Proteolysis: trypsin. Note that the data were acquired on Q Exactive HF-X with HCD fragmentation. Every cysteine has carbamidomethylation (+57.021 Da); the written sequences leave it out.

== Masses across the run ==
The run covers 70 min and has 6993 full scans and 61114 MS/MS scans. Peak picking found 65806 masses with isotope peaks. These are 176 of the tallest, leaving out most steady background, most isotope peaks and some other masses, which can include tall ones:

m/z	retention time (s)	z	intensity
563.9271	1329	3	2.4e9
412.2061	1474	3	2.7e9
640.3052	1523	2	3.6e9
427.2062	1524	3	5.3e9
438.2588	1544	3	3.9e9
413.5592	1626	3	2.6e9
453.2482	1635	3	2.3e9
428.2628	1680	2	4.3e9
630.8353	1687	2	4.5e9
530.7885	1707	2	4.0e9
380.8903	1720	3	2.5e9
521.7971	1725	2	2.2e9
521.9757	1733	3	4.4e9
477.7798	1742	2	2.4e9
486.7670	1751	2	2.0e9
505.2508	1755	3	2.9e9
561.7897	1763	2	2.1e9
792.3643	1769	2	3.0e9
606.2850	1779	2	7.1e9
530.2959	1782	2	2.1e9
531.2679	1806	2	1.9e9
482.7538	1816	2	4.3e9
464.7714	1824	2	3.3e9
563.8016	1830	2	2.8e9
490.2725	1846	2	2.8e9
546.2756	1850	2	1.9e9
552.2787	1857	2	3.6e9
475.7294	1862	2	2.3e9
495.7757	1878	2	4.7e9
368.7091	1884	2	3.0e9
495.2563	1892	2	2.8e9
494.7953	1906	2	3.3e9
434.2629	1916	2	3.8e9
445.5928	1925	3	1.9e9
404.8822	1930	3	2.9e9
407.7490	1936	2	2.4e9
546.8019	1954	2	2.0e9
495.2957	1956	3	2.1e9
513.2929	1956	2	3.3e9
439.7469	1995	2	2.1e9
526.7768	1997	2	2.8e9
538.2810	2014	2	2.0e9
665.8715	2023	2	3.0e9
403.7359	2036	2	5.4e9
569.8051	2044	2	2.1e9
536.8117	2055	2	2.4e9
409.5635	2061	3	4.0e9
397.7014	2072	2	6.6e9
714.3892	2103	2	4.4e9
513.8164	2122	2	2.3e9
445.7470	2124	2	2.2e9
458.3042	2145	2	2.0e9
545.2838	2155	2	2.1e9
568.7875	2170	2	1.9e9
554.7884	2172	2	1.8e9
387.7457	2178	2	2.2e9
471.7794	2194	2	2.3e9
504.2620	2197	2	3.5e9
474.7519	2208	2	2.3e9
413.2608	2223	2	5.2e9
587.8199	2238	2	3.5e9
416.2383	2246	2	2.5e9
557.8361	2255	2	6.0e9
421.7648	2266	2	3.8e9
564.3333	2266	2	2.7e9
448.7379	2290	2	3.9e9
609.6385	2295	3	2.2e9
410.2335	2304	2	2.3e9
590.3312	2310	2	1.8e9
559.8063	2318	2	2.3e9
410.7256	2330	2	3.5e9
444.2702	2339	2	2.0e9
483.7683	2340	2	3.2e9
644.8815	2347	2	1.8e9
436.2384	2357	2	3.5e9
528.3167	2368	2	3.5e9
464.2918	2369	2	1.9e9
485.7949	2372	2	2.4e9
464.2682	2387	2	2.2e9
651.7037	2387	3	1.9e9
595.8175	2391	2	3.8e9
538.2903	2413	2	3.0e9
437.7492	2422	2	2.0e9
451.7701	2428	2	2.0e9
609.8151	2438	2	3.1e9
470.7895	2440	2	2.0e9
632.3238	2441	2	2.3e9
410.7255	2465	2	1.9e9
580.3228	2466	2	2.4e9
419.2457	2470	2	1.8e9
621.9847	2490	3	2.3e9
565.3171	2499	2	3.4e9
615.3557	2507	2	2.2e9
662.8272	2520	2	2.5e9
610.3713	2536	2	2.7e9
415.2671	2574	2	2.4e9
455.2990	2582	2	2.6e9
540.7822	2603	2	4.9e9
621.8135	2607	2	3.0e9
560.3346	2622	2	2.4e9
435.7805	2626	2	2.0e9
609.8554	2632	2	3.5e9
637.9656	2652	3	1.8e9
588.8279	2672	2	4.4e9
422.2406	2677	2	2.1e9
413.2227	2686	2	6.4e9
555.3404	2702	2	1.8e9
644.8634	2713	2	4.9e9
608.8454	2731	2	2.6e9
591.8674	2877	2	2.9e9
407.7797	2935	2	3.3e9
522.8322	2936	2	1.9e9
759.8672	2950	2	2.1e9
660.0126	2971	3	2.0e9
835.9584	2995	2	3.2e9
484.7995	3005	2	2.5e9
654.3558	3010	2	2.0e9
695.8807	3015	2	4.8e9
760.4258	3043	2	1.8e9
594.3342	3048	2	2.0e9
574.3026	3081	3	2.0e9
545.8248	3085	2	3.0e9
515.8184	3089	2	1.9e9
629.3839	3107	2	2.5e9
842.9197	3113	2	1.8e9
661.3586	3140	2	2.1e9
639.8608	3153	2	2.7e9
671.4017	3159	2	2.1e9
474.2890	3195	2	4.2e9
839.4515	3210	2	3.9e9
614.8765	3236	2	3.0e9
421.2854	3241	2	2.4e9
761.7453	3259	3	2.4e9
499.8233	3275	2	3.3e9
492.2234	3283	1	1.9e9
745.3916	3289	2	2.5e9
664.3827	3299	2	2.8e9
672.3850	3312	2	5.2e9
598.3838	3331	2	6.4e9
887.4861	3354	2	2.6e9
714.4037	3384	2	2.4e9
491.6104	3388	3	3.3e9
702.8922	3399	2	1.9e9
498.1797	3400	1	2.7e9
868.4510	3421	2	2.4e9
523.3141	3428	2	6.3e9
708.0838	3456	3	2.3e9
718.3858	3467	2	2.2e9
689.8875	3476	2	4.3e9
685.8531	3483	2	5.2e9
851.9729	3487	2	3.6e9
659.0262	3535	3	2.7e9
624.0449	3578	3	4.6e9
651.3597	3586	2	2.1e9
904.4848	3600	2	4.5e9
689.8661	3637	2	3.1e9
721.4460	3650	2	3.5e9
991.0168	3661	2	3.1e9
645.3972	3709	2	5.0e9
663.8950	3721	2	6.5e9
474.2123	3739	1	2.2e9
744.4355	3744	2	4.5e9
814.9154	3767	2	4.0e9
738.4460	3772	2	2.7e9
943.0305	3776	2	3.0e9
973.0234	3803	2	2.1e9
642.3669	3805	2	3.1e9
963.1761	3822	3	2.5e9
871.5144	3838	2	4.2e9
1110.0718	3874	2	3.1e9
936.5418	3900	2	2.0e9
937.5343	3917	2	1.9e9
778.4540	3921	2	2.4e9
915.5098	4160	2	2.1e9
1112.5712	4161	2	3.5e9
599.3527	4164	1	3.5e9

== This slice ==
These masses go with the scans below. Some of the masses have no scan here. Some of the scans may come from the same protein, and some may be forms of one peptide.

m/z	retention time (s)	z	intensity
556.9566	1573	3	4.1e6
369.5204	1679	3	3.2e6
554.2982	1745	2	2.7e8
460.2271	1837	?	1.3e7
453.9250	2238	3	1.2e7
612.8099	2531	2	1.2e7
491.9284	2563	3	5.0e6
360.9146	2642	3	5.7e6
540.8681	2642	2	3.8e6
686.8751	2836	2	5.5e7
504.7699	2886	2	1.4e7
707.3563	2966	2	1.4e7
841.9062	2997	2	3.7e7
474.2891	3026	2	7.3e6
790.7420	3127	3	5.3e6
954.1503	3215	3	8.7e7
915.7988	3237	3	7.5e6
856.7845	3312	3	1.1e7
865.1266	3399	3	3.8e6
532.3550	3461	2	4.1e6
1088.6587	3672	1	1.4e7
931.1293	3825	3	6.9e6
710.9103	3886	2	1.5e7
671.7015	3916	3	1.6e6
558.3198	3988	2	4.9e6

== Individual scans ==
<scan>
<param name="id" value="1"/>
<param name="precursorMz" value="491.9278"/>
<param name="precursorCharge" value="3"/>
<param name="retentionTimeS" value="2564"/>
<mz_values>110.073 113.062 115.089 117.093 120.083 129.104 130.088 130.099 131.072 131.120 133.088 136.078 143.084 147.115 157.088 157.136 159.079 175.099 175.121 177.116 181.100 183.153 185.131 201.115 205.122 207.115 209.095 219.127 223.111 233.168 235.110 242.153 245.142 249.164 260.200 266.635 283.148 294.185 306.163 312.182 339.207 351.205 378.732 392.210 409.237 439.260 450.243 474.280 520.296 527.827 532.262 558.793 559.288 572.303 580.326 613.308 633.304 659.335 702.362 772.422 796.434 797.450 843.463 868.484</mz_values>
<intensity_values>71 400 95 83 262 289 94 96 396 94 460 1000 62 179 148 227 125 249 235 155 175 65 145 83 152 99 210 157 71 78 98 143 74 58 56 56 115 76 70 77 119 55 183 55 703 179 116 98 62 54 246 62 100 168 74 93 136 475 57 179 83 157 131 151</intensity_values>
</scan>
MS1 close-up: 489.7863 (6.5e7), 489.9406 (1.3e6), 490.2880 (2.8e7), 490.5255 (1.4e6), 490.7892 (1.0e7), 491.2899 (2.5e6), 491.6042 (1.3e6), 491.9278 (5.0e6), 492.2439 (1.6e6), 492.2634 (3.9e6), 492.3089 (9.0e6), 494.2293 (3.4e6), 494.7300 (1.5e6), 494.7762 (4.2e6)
Match: EPIQYALSYPHR, probability 0.99
Protein: 1-deoxy-D-xylulose 5-phosphate reductoisomerase (dxr, A0A7Z8CXP3)
Ion assignments:
y1+	175.121
y2+	312.182
y3+	409.237
y3++	205.122
y4+	572.303
y5+	659.335
y6+	772.422
y7+	843.463
b6+	702.362
y3-NH3+	392.210
y9-H2O++	558.793
y9-NH3++	559.288
b2-H2O+	209.095
b4-H2O+	450.243
b5-H2O+	613.308
internal PIQ	339.207
immonium H	110.073
immonium Y	136.078

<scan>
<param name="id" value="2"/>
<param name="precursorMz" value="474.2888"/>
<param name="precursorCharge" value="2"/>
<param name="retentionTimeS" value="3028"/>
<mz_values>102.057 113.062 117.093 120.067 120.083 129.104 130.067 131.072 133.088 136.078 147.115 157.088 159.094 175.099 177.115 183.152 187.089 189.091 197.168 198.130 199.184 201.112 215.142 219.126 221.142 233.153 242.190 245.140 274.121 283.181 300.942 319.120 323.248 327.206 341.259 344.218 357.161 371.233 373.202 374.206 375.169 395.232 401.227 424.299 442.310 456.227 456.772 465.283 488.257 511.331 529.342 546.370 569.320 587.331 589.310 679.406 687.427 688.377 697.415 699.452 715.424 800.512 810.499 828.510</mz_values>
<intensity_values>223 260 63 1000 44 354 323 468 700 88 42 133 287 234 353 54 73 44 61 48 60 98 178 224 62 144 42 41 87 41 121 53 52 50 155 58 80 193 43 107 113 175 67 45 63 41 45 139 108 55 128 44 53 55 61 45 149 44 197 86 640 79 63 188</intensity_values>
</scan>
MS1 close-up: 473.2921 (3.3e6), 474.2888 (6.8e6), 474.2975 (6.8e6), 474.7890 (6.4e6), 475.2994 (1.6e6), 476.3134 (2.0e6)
Match: KLVTSWLT, probability 0.99
Protein: 1-deoxy-D-xylulose 5-phosphate reductoisomerase (dxr, A0A7Z8CXP3)
Ion assignments:
y1+	120.067
y2+	233.153
b2+	242.190
b3+	341.259
b4+	442.310
b5+	529.342
b6+	715.424
b7+	828.510
y1-H2O+	102.057
y2-H2O+	215.142
y3-H2O+	401.227
y4-H2O+	488.257
y5-H2O+	589.310
y6-H2O+	688.377
b3-H2O+	323.248
b4-H2O+	424.299
b5-H2O+	511.331
b6-H2O+	697.415
b7-H2O+	810.499
a6+	687.427
a7+	800.512
parent-H2O++	465.283
internal TS	189.091
internal SW	274.121
internal TSW-H2O	357.161
internal TSW	375.169
immonium W	159.094

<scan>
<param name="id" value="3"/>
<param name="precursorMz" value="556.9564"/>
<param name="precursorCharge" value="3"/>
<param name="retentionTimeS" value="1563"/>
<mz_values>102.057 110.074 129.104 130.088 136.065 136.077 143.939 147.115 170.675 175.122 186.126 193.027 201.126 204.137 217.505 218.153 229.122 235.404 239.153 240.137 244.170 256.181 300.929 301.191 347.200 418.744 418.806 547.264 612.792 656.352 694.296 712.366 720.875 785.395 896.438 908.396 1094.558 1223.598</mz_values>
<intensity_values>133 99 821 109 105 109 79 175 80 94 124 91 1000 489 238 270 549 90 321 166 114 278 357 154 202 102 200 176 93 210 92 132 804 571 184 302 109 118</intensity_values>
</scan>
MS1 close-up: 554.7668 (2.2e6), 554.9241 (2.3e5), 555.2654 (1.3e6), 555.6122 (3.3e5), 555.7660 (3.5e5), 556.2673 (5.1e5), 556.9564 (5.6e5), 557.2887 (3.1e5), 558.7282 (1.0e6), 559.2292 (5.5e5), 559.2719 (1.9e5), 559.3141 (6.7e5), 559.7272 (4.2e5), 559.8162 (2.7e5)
Match: no reliable match

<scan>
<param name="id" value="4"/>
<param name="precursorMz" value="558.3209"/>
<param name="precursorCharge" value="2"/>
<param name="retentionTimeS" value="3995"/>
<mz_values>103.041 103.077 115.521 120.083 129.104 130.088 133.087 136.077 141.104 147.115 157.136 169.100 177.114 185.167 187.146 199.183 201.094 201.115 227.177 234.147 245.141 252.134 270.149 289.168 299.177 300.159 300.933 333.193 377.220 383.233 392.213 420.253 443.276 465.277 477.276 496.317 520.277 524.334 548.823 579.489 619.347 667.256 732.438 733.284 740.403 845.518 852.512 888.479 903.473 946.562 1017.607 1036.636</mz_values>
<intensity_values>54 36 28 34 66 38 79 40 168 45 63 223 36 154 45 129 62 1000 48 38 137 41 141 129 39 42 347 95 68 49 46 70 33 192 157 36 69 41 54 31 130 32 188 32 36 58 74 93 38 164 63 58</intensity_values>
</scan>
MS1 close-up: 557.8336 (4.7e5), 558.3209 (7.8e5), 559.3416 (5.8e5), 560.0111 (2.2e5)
Match: no confident match

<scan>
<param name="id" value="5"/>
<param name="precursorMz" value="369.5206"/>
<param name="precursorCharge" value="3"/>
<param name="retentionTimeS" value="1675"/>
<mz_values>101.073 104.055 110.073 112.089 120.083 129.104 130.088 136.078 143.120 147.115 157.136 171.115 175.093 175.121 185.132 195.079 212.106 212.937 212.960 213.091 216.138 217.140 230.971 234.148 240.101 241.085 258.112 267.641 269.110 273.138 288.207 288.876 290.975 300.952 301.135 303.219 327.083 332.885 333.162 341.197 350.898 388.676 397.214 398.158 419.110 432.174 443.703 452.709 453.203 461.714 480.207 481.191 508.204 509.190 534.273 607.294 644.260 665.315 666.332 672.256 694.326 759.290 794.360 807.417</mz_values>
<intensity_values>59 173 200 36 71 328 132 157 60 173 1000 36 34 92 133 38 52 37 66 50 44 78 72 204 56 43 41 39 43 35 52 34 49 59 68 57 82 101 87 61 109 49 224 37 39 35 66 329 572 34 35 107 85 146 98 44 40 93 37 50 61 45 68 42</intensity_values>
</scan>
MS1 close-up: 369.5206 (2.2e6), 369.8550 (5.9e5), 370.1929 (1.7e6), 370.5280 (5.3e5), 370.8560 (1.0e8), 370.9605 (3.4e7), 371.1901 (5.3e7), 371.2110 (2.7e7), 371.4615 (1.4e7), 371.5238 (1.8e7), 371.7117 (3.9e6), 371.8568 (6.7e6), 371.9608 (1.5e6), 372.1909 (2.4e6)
Match: AIQEMHYSK, probability 0.99
Protein: 1-deoxy-D-xylulose 5-phosphate reductoisomerase (dxr, A0A7Z8CXP3)
Ion assignments:
y1+	147.115
y2+	234.148
y3+	397.214
y4+	534.273
y4++	267.641
y5+	665.315
y5++	333.162
y6+	794.360
y7++	461.714
b2+	185.132
y1-H2O+	129.104
y1-NH3+	130.088
y2-H2O+	216.138
y6-H2O++	388.676
y7-H2O++	452.709
y7-NH3++	453.203
a2+	157.136
internal QE-H2O	240.101
internal QE	258.112
internal MH	269.110
internal HY-CO	273.138
internal HY	301.135
internal EMH	398.158
internal MHY	432.174
immonium Q	101.073
immonium M	104.055
immonium H	110.073
immonium Y	136.078

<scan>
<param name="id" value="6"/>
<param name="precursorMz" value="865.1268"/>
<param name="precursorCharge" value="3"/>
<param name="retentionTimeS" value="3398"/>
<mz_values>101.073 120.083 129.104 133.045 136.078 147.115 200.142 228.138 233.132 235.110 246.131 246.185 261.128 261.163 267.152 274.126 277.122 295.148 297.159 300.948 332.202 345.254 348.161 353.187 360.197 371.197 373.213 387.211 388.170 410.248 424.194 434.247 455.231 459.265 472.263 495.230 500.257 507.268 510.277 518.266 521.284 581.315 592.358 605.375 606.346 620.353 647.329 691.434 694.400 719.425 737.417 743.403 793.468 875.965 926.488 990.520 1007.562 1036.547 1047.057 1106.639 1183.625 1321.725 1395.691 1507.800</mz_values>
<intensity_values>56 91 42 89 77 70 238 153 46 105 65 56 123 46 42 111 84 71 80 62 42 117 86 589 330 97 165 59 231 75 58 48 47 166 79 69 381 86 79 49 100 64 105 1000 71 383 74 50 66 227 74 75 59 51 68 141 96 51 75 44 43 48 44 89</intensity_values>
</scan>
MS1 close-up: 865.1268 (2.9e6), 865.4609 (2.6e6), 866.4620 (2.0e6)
Match: NICLLGATGSVGENTVDVVLAHPEK, probability 0.99
Protein: 1-deoxy-D-xylulose 5-phosphate reductoisomerase (dxr, A0A7Z8CXP3)
Ion assignments:
y1+	147.115
y3+	373.213
y4+	510.277
y5+	581.315
y6+	694.400
y7+	793.468
y9+	1007.562
y10+	1106.639
y12+	1321.725
y14+	1507.800
y17++	875.965
y18++	926.488
y20++	990.520
y21++	1047.057
y23++	1183.625
b2+	228.138
b3+	388.170
y1-H2O+	129.104
a2+	200.142
internal ICL	387.211
immonium C(cam)	133.045

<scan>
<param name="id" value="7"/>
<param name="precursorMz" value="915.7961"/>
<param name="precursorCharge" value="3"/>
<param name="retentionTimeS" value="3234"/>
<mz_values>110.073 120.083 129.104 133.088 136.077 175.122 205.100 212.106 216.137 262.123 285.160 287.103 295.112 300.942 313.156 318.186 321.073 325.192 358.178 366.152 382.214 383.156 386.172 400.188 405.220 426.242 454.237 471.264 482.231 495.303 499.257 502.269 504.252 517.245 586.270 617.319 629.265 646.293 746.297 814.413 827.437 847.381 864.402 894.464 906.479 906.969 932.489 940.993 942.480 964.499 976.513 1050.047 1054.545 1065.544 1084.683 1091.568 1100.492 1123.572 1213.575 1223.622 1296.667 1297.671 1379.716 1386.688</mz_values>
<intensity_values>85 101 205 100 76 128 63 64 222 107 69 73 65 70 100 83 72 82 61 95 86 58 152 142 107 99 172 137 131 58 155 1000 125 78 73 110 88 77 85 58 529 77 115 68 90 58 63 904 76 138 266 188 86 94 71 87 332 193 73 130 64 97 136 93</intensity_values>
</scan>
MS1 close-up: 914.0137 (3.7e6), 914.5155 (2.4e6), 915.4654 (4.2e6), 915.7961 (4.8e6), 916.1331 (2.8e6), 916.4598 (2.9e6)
Match: IGDNVM[Oxidation]FAPGVQLYSATHPLDPTER via the M+1 peak, probability 0.99
Protein: Acetyltransferase (CKN69_04965, A0A5F0N365)
Ion assignments:
y1+	175.122
y3+	405.220
y4+	502.269
y7+	827.437
y8+	964.499
y9+	1065.544
y11+	1223.622
y12+	1386.688
y14++	814.413
y17++	940.993
y18++	976.513
y19++	1050.047
y20++	1123.572
b4+	400.188
b5+	499.257
b6+	646.293
b8+	864.402
y17-NH3++	932.489
y20-CH4SO++	1091.568
b4-NH3+	383.156
b5-NH3+	482.231
b6-NH3+	629.265
b8-NH3+	847.381
a5+	471.264
internal GVQ	285.160
internal GDN	287.103
internal APGV	325.192
internal M[Oxidation]FA	366.152
internal PGVQ	382.214
internal GDNV	386.172
internal PGVQL	495.303
immonium H	110.073
immonium F	120.083
immonium Y	136.077

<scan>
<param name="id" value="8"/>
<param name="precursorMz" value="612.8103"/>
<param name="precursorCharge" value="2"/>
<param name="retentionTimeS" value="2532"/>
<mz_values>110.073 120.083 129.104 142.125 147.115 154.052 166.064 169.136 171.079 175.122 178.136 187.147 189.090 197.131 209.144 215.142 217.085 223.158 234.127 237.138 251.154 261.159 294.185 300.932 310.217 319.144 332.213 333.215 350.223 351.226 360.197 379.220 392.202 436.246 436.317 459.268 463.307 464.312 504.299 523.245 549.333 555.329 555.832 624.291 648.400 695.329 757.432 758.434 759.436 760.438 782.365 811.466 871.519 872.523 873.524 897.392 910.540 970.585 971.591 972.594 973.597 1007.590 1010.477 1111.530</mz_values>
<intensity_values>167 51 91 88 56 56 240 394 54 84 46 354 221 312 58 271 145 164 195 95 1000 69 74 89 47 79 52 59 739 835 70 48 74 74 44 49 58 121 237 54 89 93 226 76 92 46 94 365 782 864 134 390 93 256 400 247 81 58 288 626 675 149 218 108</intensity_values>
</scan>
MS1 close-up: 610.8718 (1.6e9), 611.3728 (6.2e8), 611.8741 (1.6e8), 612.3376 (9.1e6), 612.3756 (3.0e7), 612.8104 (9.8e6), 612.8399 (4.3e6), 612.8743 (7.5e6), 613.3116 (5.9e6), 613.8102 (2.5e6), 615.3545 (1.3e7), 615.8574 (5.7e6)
Match: ITIDSATMMNK, probability 0.99
Protein: 1-deoxy-D-xylulose 5-phosphate reductoisomerase (dxr, A0A7Z8CXP3)
Ion assignments:
y1+	147.115
y2+	261.159
y3+	392.202
y4+	523.245
y5+	624.291
y6+	695.329
y7+	782.365
y8+	897.392
y9+	1010.477
y10+	1111.530
b2+	215.142
y1-H2O+	129.104
b2-H2O+	197.131
b3-H2O+	310.217
a2+	187.147

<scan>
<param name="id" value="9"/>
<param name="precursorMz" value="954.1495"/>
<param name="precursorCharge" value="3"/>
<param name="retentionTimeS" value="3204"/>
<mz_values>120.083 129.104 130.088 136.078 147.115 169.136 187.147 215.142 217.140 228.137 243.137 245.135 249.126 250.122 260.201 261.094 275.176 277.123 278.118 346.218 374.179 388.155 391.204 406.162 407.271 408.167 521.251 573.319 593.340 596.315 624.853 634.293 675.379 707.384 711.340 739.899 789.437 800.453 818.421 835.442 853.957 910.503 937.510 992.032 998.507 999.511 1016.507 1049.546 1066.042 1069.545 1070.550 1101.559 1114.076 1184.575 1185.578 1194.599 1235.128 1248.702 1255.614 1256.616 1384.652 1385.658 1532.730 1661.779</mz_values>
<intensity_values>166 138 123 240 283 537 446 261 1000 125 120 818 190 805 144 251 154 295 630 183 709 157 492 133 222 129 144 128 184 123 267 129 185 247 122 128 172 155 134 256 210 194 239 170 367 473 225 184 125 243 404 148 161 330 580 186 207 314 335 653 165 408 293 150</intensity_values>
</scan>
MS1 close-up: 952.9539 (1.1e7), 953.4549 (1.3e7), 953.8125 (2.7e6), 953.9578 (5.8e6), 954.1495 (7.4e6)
Match: not identified

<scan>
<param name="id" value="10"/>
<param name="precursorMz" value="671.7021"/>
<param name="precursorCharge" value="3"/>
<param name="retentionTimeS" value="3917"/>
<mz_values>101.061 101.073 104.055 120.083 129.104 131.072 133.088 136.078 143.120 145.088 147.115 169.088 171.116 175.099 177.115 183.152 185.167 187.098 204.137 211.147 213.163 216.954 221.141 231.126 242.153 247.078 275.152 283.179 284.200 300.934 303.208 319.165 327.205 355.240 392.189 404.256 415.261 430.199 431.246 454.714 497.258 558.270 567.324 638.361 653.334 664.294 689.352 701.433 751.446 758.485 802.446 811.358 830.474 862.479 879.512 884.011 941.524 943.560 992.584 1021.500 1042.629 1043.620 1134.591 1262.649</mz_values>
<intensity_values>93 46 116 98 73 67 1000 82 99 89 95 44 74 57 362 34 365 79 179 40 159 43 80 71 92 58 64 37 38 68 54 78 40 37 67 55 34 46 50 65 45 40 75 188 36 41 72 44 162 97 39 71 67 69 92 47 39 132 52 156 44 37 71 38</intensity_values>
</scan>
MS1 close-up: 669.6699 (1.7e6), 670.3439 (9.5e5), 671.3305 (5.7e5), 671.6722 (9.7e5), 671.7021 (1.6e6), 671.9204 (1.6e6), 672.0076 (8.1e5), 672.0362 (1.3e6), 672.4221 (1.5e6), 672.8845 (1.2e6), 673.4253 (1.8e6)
Match: MDFNRFPLLQLAYTVGK, probability 0.99
Protein: 1-deoxy-D-xylulose 5-phosphate reductoisomerase (dxr, A0A7Z8CXP3)
Ion assignments:
y1+	147.115
y2+	204.137
y3+	303.208
y4+	404.256
y5+	567.324
y6+	638.361
y7+	751.446
y8+	879.512
y9+	992.584
y15++	884.011
y16++	941.524
b2+	247.078
b5+	664.294
b6+	811.358
b7++	454.714
b8+	1021.500
b9+	1134.591
b10+	1262.649
y1-H2O+	129.104
y8-NH3+	862.479
y8-H2O++	431.246
internal LLQ	355.240
immonium Q	101.073
immonium M	104.055
immonium F	120.083
immonium Y	136.078
Further peaks fit a co-eluting peptide: EATVLELNDLVK, charge 2, m/z 672.38; its peaks: y6+ 701.433, y7+ 830.474, y8+ 943.560, y9+ 1042.629

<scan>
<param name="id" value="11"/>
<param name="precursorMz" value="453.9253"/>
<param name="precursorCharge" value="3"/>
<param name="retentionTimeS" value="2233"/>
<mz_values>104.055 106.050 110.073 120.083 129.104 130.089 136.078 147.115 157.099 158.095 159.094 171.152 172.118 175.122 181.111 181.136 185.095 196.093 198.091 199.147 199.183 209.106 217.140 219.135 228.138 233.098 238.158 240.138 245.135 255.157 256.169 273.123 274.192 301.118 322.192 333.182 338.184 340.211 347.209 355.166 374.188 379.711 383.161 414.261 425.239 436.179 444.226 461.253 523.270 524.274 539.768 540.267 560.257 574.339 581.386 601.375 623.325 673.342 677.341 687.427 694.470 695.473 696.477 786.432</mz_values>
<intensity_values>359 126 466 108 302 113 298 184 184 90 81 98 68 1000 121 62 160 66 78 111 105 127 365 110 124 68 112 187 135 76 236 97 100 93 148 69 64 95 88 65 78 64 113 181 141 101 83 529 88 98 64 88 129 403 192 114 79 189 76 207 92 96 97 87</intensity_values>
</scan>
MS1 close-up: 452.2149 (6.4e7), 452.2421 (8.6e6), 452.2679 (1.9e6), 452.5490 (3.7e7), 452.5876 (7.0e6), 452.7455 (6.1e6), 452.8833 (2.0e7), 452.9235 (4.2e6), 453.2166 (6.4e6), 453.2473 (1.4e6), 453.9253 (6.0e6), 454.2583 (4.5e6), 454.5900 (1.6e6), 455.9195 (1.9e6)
Match: MKNDAILINTAR, probability 0.99
Protein: Lactate dehydrogenase (CKN69_07240, A0A2R8A378)
Ion assignments:
y1+	175.122
y3+	347.209
y4+	461.253
y5+	574.339
y6+	687.427
b3+	374.188
b5+	560.257
b6+	673.342
b7+	786.432
y1-NH3+	158.095
y4-NH3+	444.226
internal NDA	301.118
immonium M	104.055

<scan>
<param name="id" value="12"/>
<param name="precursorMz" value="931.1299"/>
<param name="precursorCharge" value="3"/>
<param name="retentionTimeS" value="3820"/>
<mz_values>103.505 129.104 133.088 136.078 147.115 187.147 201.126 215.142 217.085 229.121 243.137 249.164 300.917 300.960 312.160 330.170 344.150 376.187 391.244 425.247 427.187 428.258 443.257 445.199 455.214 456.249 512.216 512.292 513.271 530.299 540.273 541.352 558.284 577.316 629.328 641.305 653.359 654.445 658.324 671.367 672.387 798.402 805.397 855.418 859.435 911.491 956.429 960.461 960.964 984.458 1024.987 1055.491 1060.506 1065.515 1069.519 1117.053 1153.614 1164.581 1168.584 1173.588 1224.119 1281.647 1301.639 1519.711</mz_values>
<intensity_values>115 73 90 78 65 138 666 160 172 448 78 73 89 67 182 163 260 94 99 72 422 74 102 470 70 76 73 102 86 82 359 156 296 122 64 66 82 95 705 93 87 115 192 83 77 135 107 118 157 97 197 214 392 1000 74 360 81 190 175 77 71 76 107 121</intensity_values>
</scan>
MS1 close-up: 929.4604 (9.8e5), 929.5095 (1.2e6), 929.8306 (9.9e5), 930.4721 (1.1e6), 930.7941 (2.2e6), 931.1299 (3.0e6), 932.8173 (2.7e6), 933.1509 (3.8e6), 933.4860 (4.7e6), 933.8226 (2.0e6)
Match: DLDTLLAESDVVSMHVPYFPGQNDK via the M+1 peak, probability 0.99
Protein: Lactate dehydrogenase (CKN69_07240, A0A2R8A378)
Ion assignments:
y1+	147.115
y3+	376.187
y6+	658.324
y7+	805.397
y9+	1065.515
y10+	1164.581
y11+	1301.639
y13+	1519.711
y15++	859.435
y17++	960.461
y18++	1024.987
y19++	1060.506
y20++	1117.053
y21++	1173.588
y22++	1224.119
b2+	229.121
b3+	344.150
b4+	445.199
b5+	558.284
b6+	671.367
y1-H2O+	129.104
y6-NH3+	641.305
b4-H2O+	427.187
b5-H2O+	540.273
b6-H2O+	653.359
b10-H2O+	1055.491
a2+	201.126
internal TL-CO	187.147
internal TL	215.142
internal DT	217.085
internal LDT-H2O	312.160
internal LDT	330.170
internal LDTL	443.257
internal VSMH	455.214
internal PGQND	512.216
immonium Y	136.078
y17++ isotope	960.964

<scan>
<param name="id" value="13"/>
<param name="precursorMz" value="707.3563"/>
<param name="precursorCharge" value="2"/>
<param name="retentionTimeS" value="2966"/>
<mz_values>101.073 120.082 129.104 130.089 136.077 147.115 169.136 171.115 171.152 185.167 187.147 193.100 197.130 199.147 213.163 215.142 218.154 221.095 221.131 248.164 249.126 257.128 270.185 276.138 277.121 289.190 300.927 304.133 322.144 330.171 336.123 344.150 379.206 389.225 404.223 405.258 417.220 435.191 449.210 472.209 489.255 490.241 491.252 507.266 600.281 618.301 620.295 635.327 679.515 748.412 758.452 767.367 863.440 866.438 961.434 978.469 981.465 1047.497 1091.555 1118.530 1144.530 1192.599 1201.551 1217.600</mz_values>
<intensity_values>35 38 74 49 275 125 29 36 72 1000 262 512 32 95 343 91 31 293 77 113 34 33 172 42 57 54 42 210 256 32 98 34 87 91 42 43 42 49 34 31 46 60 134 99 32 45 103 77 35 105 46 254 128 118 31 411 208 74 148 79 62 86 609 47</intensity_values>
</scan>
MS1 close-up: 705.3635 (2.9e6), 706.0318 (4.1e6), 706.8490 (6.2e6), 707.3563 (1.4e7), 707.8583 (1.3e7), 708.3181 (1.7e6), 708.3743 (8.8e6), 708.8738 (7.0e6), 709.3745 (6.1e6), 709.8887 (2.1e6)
Match: VIGYDVFESDAAK, probability 0.99
Protein: Lactate dehydrogenase (CKN69_07240, A0A2R8A378)
Ion assignments:
y1+	147.115
y2+	218.154
y3+	289.190
y4+	404.223
y5+	491.252
y6+	620.295
y7+	767.367
y8+	866.438
y9+	981.465
y10+	1144.530
y11+	1201.551
b2+	213.163
b3+	270.185
y1-H2O+	129.104
y1-NH3+	130.089
a2+	185.167
internal IG	171.115
internal FE-CO	249.126
internal FE	277.121
internal GYD	336.123
internal GYDV	435.191
internal IGYD	449.210
immonium F	120.082
immonium Y	136.077
Further peaks fit a co-eluting peptide: GYTLDDLQQMTK, charge 2, m/z 706.84; its peaks: b2+ 221.095, y2+ 248.164, b3+ 322.144, y3+ 379.206, y4+ 507.266, y5+ 635.327, y6+ 748.412, y7+ 863.440, y8+ 978.469, y9+ 1091.555, y10+ 1192.599

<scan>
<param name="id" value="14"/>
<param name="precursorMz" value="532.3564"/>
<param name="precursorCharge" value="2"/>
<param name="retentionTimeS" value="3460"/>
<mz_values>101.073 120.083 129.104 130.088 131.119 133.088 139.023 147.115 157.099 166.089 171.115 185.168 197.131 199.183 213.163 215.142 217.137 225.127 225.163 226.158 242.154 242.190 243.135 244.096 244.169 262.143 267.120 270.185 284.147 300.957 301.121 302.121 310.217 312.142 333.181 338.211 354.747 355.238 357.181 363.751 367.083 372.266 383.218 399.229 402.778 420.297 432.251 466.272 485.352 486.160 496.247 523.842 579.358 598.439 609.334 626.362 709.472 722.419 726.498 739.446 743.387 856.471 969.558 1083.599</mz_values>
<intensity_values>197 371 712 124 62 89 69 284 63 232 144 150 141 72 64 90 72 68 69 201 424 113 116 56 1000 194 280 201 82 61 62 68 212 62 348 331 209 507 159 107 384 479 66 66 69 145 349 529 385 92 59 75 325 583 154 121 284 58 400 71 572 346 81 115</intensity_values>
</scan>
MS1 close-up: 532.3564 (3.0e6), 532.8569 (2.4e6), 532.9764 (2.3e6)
Match: [Gln->pyro-Glu]-QLIQLLKPK, probability 0.99
Protein: 1-deoxy-D-xylulose 5-phosphate reductoisomerase (dxr, A0A7Z8CXP3)
Ion assignments:
y1+	147.115
y2+	244.169
y3+	372.266
y4+	485.352
y5+	598.439
y6+	726.498
y6++	363.751
y7++	420.297
b2+	225.127
b3+	338.211
b4+	466.272
b5+	579.358
y1-H2O+	129.104
y1-NH3+	130.088
y2-H2O+	226.158
y3-NH3+	355.238
y6-NH3+	709.472
a2+	197.131
a3+	310.217
parent-NH3++	523.842
internal IQ	242.154
internal LK	242.190
immonium Q	101.073

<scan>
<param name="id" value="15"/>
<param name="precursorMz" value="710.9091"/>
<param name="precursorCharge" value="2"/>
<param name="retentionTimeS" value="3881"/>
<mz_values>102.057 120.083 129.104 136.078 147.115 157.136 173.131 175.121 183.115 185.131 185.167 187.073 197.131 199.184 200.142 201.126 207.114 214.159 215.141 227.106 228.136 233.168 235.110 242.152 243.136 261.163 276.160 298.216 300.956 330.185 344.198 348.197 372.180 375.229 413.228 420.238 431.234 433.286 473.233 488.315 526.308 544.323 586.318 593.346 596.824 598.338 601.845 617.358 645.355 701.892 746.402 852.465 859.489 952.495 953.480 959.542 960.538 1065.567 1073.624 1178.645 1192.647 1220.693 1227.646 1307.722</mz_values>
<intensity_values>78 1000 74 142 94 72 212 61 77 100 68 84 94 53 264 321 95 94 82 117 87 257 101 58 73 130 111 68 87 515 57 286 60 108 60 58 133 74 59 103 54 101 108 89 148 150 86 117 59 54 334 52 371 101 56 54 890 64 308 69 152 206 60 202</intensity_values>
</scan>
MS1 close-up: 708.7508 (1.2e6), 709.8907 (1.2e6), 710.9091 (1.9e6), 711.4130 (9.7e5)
Match: ISFLTIEELVEK, probability 0.99
Protein: 1-deoxy-D-xylulose 5-phosphate reductoisomerase (dxr, A0A7Z8CXP3)
Ion assignments:
y1+	147.115
y2+	276.160
y3+	375.229
y4+	488.315
y5+	617.358
y6+	746.402
y7+	859.489
y8+	960.538
y9+	1073.624
y10+	1220.693
y11+	1307.722
b2+	201.126
b3+	348.197
y1-H2O+	129.104
y10-H2O++	601.845
y11-H2O++	645.355
b2-H2O+	183.115
b3-H2O+	330.185
b5-H2O+	544.323
a2+	173.131
internal LT-H2O	197.131
internal SF-CO	207.114
internal LT	215.141
internal FL-CO	233.168
internal SF	235.110
internal IE	243.136
internal FL	261.163
internal IEE	372.180
internal TIEE	473.233
immonium E	102.057
immonium F	120.083

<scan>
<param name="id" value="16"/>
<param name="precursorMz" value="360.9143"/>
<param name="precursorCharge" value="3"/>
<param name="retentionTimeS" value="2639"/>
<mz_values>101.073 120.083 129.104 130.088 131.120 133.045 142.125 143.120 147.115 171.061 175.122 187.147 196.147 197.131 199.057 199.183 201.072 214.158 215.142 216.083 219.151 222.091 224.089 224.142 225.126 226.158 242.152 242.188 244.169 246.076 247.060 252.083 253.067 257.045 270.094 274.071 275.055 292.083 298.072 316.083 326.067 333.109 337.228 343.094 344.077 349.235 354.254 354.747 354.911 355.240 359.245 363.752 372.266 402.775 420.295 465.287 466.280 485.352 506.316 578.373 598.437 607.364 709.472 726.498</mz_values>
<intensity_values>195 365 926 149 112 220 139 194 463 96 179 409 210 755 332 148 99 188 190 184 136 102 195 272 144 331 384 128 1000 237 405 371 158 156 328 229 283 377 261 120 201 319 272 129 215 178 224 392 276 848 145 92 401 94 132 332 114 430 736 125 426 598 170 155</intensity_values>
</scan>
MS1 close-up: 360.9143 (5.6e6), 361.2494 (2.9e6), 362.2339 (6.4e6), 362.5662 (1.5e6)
Against scan 14, this peptide measures about 17.02 Da heavier. Shared peaks include that scan's y1+, y2+, y3+, y4+, y5+, y6+, y6++ and y7++. Shifted by that mass: scan 14's b2+ to 242.152, b3+ to 355.240.
Match: QLIQLLKPK, probability 0.99
Protein: 1-deoxy-D-xylulose 5-phosphate reductoisomerase (dxr, A0A7Z8CXP3)
Ion assignments:
y1+	147.115
y2+	244.169
y3+	372.266
y4+	485.352
y5+	598.437
y6+	726.498
y6++	363.752
y7++	420.295
b2+	242.152
b3+	355.240
b6+	709.472
y1-H2O+	129.104
y1-NH3+	130.088
y2-H2O+	226.158
y3-H2O+	354.254
b2-H2O+	224.142
b2-NH3+	225.126
b3-H2O+	337.228
b4-H2O+	465.287
b5-H2O+	578.373
a1+	101.073
a2+	214.158
parent-H2O+++	354.911

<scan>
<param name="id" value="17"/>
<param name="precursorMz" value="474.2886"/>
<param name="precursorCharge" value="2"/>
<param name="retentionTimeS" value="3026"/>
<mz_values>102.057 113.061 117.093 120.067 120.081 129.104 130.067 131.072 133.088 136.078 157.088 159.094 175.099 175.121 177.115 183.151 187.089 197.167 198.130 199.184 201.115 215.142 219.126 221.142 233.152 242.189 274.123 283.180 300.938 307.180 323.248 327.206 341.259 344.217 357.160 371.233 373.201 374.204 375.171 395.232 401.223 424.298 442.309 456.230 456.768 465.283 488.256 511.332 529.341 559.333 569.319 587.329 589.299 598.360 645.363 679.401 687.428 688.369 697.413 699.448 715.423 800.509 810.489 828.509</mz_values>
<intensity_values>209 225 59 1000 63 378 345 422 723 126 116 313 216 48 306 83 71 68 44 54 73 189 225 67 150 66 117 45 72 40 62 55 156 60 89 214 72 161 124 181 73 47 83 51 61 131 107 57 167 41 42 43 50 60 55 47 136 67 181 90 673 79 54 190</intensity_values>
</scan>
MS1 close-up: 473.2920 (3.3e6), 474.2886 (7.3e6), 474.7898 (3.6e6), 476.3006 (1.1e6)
Same precursor as scan 2 and at about the same time. The peaks in common include that scan's b2+, b3+, b4+, b5+, b6+, b7+, y1+ and y2+.
Match: KLVTSWLT, probability 0.99
Protein: 1-deoxy-D-xylulose 5-phosphate reductoisomerase (dxr, A0A7Z8CXP3)
Ion assignments:
y1+	120.067
y2+	233.152
b2+	242.189
b3+	341.259
b4+	442.309
b5+	529.341
b6+	715.423
b7+	828.509
y1-H2O+	102.057
y2-H2O+	215.142
y3-H2O+	401.223
y4-H2O+	488.256
y6-H2O+	688.369
b3-H2O+	323.248
b4-H2O+	424.298
b5-H2O+	511.332
b6-H2O+	697.413
a6+	687.428
a7+	800.509
parent-H2O++	465.283
internal SW	274.123
internal TSW-H2O	357.160
internal TSW	375.171
immonium W	159.094

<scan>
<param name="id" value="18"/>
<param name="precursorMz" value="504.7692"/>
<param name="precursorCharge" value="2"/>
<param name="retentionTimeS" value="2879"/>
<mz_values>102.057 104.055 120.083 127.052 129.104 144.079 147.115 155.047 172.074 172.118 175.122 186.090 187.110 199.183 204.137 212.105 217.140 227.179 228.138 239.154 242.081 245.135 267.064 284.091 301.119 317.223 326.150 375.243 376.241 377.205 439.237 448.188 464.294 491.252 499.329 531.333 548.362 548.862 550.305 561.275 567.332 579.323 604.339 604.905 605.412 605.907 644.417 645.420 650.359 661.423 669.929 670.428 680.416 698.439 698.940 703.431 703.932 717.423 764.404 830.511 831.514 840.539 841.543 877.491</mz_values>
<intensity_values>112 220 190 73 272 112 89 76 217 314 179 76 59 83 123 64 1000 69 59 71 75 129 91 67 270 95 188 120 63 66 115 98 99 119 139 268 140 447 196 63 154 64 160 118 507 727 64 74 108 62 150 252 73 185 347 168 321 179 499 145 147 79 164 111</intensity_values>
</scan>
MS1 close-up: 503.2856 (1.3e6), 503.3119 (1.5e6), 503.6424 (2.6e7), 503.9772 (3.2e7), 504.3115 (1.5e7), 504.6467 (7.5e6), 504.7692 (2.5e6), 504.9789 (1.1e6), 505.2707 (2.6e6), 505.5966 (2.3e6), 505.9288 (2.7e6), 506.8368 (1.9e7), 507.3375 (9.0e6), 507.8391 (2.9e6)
Match: MINADFLGK, probability 0.99
Protein: Lactate dehydrogenase (CKN69_07240, A0A2R8A378)
Ion assignments:
y1+	147.115
y2+	204.137
y3+	317.223
y4+	464.294
y5+	579.323
y6+	650.359
y7+	764.404
y8+	877.491
b2+	245.135
y1-H2O+	129.104
y2-NH3+	187.110
a2+	217.140
internal NAD	301.119
internal NADF	448.188
immonium M	104.055
immonium F	120.083
Further peaks fit a co-eluting peptide: KIPNNILLLNTEK, charge 3, m/z 503.98; its peaks: y3+ 377.205, y4+ 491.252, b5+ 567.332, y5+ 604.339, b6+ 680.416, y6+ 717.423, y7+ 830.511

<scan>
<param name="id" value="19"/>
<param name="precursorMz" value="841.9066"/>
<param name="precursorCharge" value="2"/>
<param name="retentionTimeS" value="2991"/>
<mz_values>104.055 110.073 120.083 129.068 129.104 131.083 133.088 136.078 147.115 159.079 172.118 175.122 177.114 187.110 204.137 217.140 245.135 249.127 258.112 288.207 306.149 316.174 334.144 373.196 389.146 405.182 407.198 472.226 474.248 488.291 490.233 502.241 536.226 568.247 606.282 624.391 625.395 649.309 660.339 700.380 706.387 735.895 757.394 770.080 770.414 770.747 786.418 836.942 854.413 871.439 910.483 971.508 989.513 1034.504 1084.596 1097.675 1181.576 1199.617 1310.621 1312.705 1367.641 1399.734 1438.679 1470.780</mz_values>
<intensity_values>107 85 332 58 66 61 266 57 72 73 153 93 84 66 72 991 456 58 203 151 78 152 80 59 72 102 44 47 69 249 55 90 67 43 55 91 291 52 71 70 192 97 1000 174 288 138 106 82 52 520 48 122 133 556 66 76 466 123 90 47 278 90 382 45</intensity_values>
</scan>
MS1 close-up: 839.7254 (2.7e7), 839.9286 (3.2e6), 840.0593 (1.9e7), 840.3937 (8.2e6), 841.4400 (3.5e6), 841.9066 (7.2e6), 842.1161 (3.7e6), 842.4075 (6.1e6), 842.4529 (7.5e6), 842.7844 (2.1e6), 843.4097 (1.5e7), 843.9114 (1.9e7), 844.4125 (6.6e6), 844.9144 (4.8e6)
Match: MIAGEFYNPGDAELR, probability 0.99
Protein: Acetyltransferase (CKN69_04965, A0A5F0N365)
Ion assignments:
y1+	175.122
y2+	288.207
y4+	488.291
y6+	660.339
y7+	757.394
y8+	871.439
y9+	1034.504
y10+	1181.576
y11+	1310.621
y12+	1367.641
y13+	1438.679
b2+	245.135
b3+	316.174
b4+	373.196
b5+	502.241
b6+	649.309
y8-NH3+	854.413
a2+	217.140
a5+	474.248
internal AG	129.068
internal AGE	258.112
internal GEF	334.144
internal AGEF	405.182
immonium M	104.055
immonium F	120.083
immonium Y	136.078

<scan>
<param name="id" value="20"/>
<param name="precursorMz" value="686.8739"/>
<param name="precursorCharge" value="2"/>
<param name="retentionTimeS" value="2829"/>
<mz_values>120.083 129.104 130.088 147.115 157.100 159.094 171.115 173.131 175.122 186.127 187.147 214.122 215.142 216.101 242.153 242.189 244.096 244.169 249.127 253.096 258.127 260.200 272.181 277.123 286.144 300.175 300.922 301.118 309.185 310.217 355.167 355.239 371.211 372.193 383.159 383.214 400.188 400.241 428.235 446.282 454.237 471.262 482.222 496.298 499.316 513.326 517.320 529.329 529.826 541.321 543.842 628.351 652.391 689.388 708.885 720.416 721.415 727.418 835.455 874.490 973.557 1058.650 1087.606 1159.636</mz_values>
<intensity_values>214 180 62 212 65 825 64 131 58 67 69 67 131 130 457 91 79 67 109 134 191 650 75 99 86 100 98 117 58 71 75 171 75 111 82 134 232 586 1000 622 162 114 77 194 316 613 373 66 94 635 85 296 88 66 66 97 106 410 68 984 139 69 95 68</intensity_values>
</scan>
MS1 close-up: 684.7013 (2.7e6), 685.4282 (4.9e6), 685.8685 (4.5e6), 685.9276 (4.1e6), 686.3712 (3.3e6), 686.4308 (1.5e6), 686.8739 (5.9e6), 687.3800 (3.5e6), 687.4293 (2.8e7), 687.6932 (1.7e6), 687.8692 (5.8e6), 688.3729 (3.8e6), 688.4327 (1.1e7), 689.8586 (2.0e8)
Match: VGENVFVEPNIR, probability 0.99
Protein: Acetyltransferase (CKN69_04965, A0A5F0N365)
Ion assignments:
y1+	175.122
y5+	628.351
y6+	727.418
y7+	874.490
y8+	973.557
y9+	1087.606
b2+	157.100
b3+	286.144
b4+	400.188
b4-NH3+	383.159
a2+	129.104
a4+	372.193
internal GEN	301.118
internal EPNI	454.237
immonium F	120.083

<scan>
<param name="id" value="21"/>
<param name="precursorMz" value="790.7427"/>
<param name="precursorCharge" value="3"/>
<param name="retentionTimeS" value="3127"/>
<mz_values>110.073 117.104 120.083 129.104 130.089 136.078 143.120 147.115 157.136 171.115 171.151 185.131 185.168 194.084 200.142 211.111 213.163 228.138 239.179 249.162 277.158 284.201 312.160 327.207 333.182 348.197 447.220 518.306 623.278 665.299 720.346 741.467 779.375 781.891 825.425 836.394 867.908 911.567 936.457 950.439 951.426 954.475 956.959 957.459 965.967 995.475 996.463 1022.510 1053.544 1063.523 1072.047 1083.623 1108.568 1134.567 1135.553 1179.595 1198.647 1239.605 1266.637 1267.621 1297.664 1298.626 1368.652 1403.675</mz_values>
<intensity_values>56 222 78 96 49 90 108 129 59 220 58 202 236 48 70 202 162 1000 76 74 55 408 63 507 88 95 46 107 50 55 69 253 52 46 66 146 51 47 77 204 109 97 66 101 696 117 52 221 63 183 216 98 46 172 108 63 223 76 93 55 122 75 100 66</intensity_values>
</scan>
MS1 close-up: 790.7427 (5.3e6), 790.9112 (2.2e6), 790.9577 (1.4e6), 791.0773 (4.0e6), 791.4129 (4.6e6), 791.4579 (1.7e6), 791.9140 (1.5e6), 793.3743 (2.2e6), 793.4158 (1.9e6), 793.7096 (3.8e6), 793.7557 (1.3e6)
Match: VQVLPVDSEHSAIFQCLNGEK, probability 0.99
Protein: 1-deoxy-D-xylulose 5-phosphate reductoisomerase (dxr, A0A7Z8CXP3)
Ion assignments:
y1+	147.115
y3+	333.182
y4+	447.220
y6+	720.346
y8+	995.475
y9+	1108.568
y10+	1179.595
y11+	1266.637
y15++	867.908
y17++	965.967
y18++	1022.510
y19++	1072.047
b2+	228.138
b3+	327.207
y1-H2O+	129.104
y1-NH3+	130.089
y17-H2O++	956.959
y17-NH3++	957.459
y19-NH3++	1063.523
b2-NH3+	211.111
a2+	200.142
internal AI-CO	157.136
internal AI	185.131
internal VL-CO	185.168
internal VL	213.163
internal PVD	312.160
internal PVDSEH	665.299
immonium H	110.073
immonium F	120.083

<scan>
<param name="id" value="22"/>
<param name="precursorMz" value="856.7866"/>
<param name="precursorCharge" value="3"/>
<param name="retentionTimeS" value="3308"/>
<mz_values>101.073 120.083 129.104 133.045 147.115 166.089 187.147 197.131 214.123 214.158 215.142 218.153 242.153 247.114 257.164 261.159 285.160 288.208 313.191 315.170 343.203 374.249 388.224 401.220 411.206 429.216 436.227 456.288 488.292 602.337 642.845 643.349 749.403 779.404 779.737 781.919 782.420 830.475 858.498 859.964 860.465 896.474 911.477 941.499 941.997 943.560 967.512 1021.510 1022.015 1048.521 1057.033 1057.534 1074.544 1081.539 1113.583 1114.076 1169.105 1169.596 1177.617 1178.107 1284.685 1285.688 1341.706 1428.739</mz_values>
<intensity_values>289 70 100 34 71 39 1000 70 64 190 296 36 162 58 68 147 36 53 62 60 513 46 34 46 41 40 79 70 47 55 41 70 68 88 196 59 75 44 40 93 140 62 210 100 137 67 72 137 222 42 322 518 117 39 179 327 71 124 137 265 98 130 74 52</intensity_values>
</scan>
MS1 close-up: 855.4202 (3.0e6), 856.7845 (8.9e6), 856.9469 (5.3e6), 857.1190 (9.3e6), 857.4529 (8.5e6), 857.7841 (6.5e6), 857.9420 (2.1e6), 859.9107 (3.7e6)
Match: TIQIACYGVRPNEVAFFNNLNK, probability 0.99
Protein: Lactate dehydrogenase (CKN69_07240, A0A2R8A378)
Ion assignments:
y1+	147.115
y2+	261.159
y3+	374.249
y4+	488.292
y5+	602.337
y6+	749.403
y7+	896.474
y8+	967.512
y13++	781.919
y15++	859.964
y16++	941.499
y17++	1021.510
y18++	1057.033
y19++	1113.583
b2+	215.142
b3+	343.203
b4+	456.288
y1-H2O+	129.104
y10-H2O+	1177.617
y18-NH3++	1048.521
b2-H2O+	197.131
a2+	187.147
internal IQ-CO	214.158
internal IQ	242.153
internal QIA	313.191
immonium Q	101.073
immonium F	120.083
immonium C(cam)	133.045
y13++ isotope	782.420
y15++ isotope	860.465
y16++ isotope	941.997
y17++ isotope	1022.015
y18++ isotope	1057.534
y19++ isotope	1114.076
Further peaks fit a co-eluting peptide: VGGASGPLYGSAFISMAK, charge 2, m/z 856.95; its peaks: b3+ 214.123, y2+ 218.153, b4+ 285.160, b6+ 429.216, y4+ 436.227, y9+ 911.477, y10+ 1074.544, y12+ 1284.685, y13+ 1341.706, y14+ 1428.739

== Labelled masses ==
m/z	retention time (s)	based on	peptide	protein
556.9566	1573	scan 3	not assigned	-
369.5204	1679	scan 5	AIQEMHYSK	dxr
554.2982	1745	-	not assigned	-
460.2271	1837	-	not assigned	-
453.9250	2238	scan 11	MKNDAILINTAR	Lactate dehydrogenase (A0A2R8A378)
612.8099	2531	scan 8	ITIDSATMMNK	dxr
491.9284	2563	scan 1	EPIQYALSYPHR	dxr
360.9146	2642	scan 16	QLIQLLKPK	dxr
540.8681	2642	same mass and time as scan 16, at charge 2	QLIQLLKPK	dxr
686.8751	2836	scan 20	VGENVFVEPNIR	Acetyltransferase (A0A5F0N365)
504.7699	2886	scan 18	MINADFLGK	Lactate dehydrogenase (A0A2R8A378)
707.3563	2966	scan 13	VIGYDVFESDAAK	Lactate dehydrogenase (A0A2R8A378)
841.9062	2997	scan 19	MIAGEFYNPGDAELR	Acetyltransferase (A0A5F0N365)
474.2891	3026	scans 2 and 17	KLVTSWLT	dxr
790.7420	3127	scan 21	VQVLPVDSEHSAIFQCLNGEK	dxr
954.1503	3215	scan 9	not assigned	-
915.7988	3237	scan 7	IGDNVM[Oxidation]FAPGVQLYSATHPLDPTER via the M+1 peak	Acetyltransferase (A0A5F0N365)
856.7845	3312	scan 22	TIQIACYGVRPNEVAFFNNLNK	Lactate dehydrogenase (A0A2R8A378)
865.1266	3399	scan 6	NICLLGATGSVGENTVDVVLAHPEK	dxr
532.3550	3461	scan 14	[Gln->pyro-Glu]-QLIQLLKPK	dxr
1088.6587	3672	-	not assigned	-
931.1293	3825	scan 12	DLDTLLAESDVVSMHVPYFPGQNDK via the M+1 peak	Lactate dehydrogenase (A0A2R8A378)
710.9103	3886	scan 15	ISFLTIEELVEK	dxr
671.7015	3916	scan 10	MDFNRFPLLQLAYTVGK	dxr
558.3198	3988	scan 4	not assigned	-

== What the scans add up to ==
- Scans 1, 2, 5, 6, 8, 10, 14, 15, 16, 17 and 21: 9 peptides of 1-deoxy-D-xylulose 5-phosphate reductoisomerase (dxr, A0A7Z8CXP3). These scans cover residues 3-27, 44-52, 140-160, 204-214, 264-275, 297-313, 338-358 and 374-381 of its 381 residues.
- Scans 7, 19 and 20: 3 peptides of Acetyltransferase (CKN69_04965, A0A5F0N365). These scans cover residues 8-22, 55-66 and 95-119 of its 186 residues.
- Scans 11, 12, 13, 18 and 22: 5 peptides of Lactate dehydrogenase (CKN69_07240, A0A2R8A378). These scans cover residues 2-23, 172-184 and 191-236 of its 338 residues.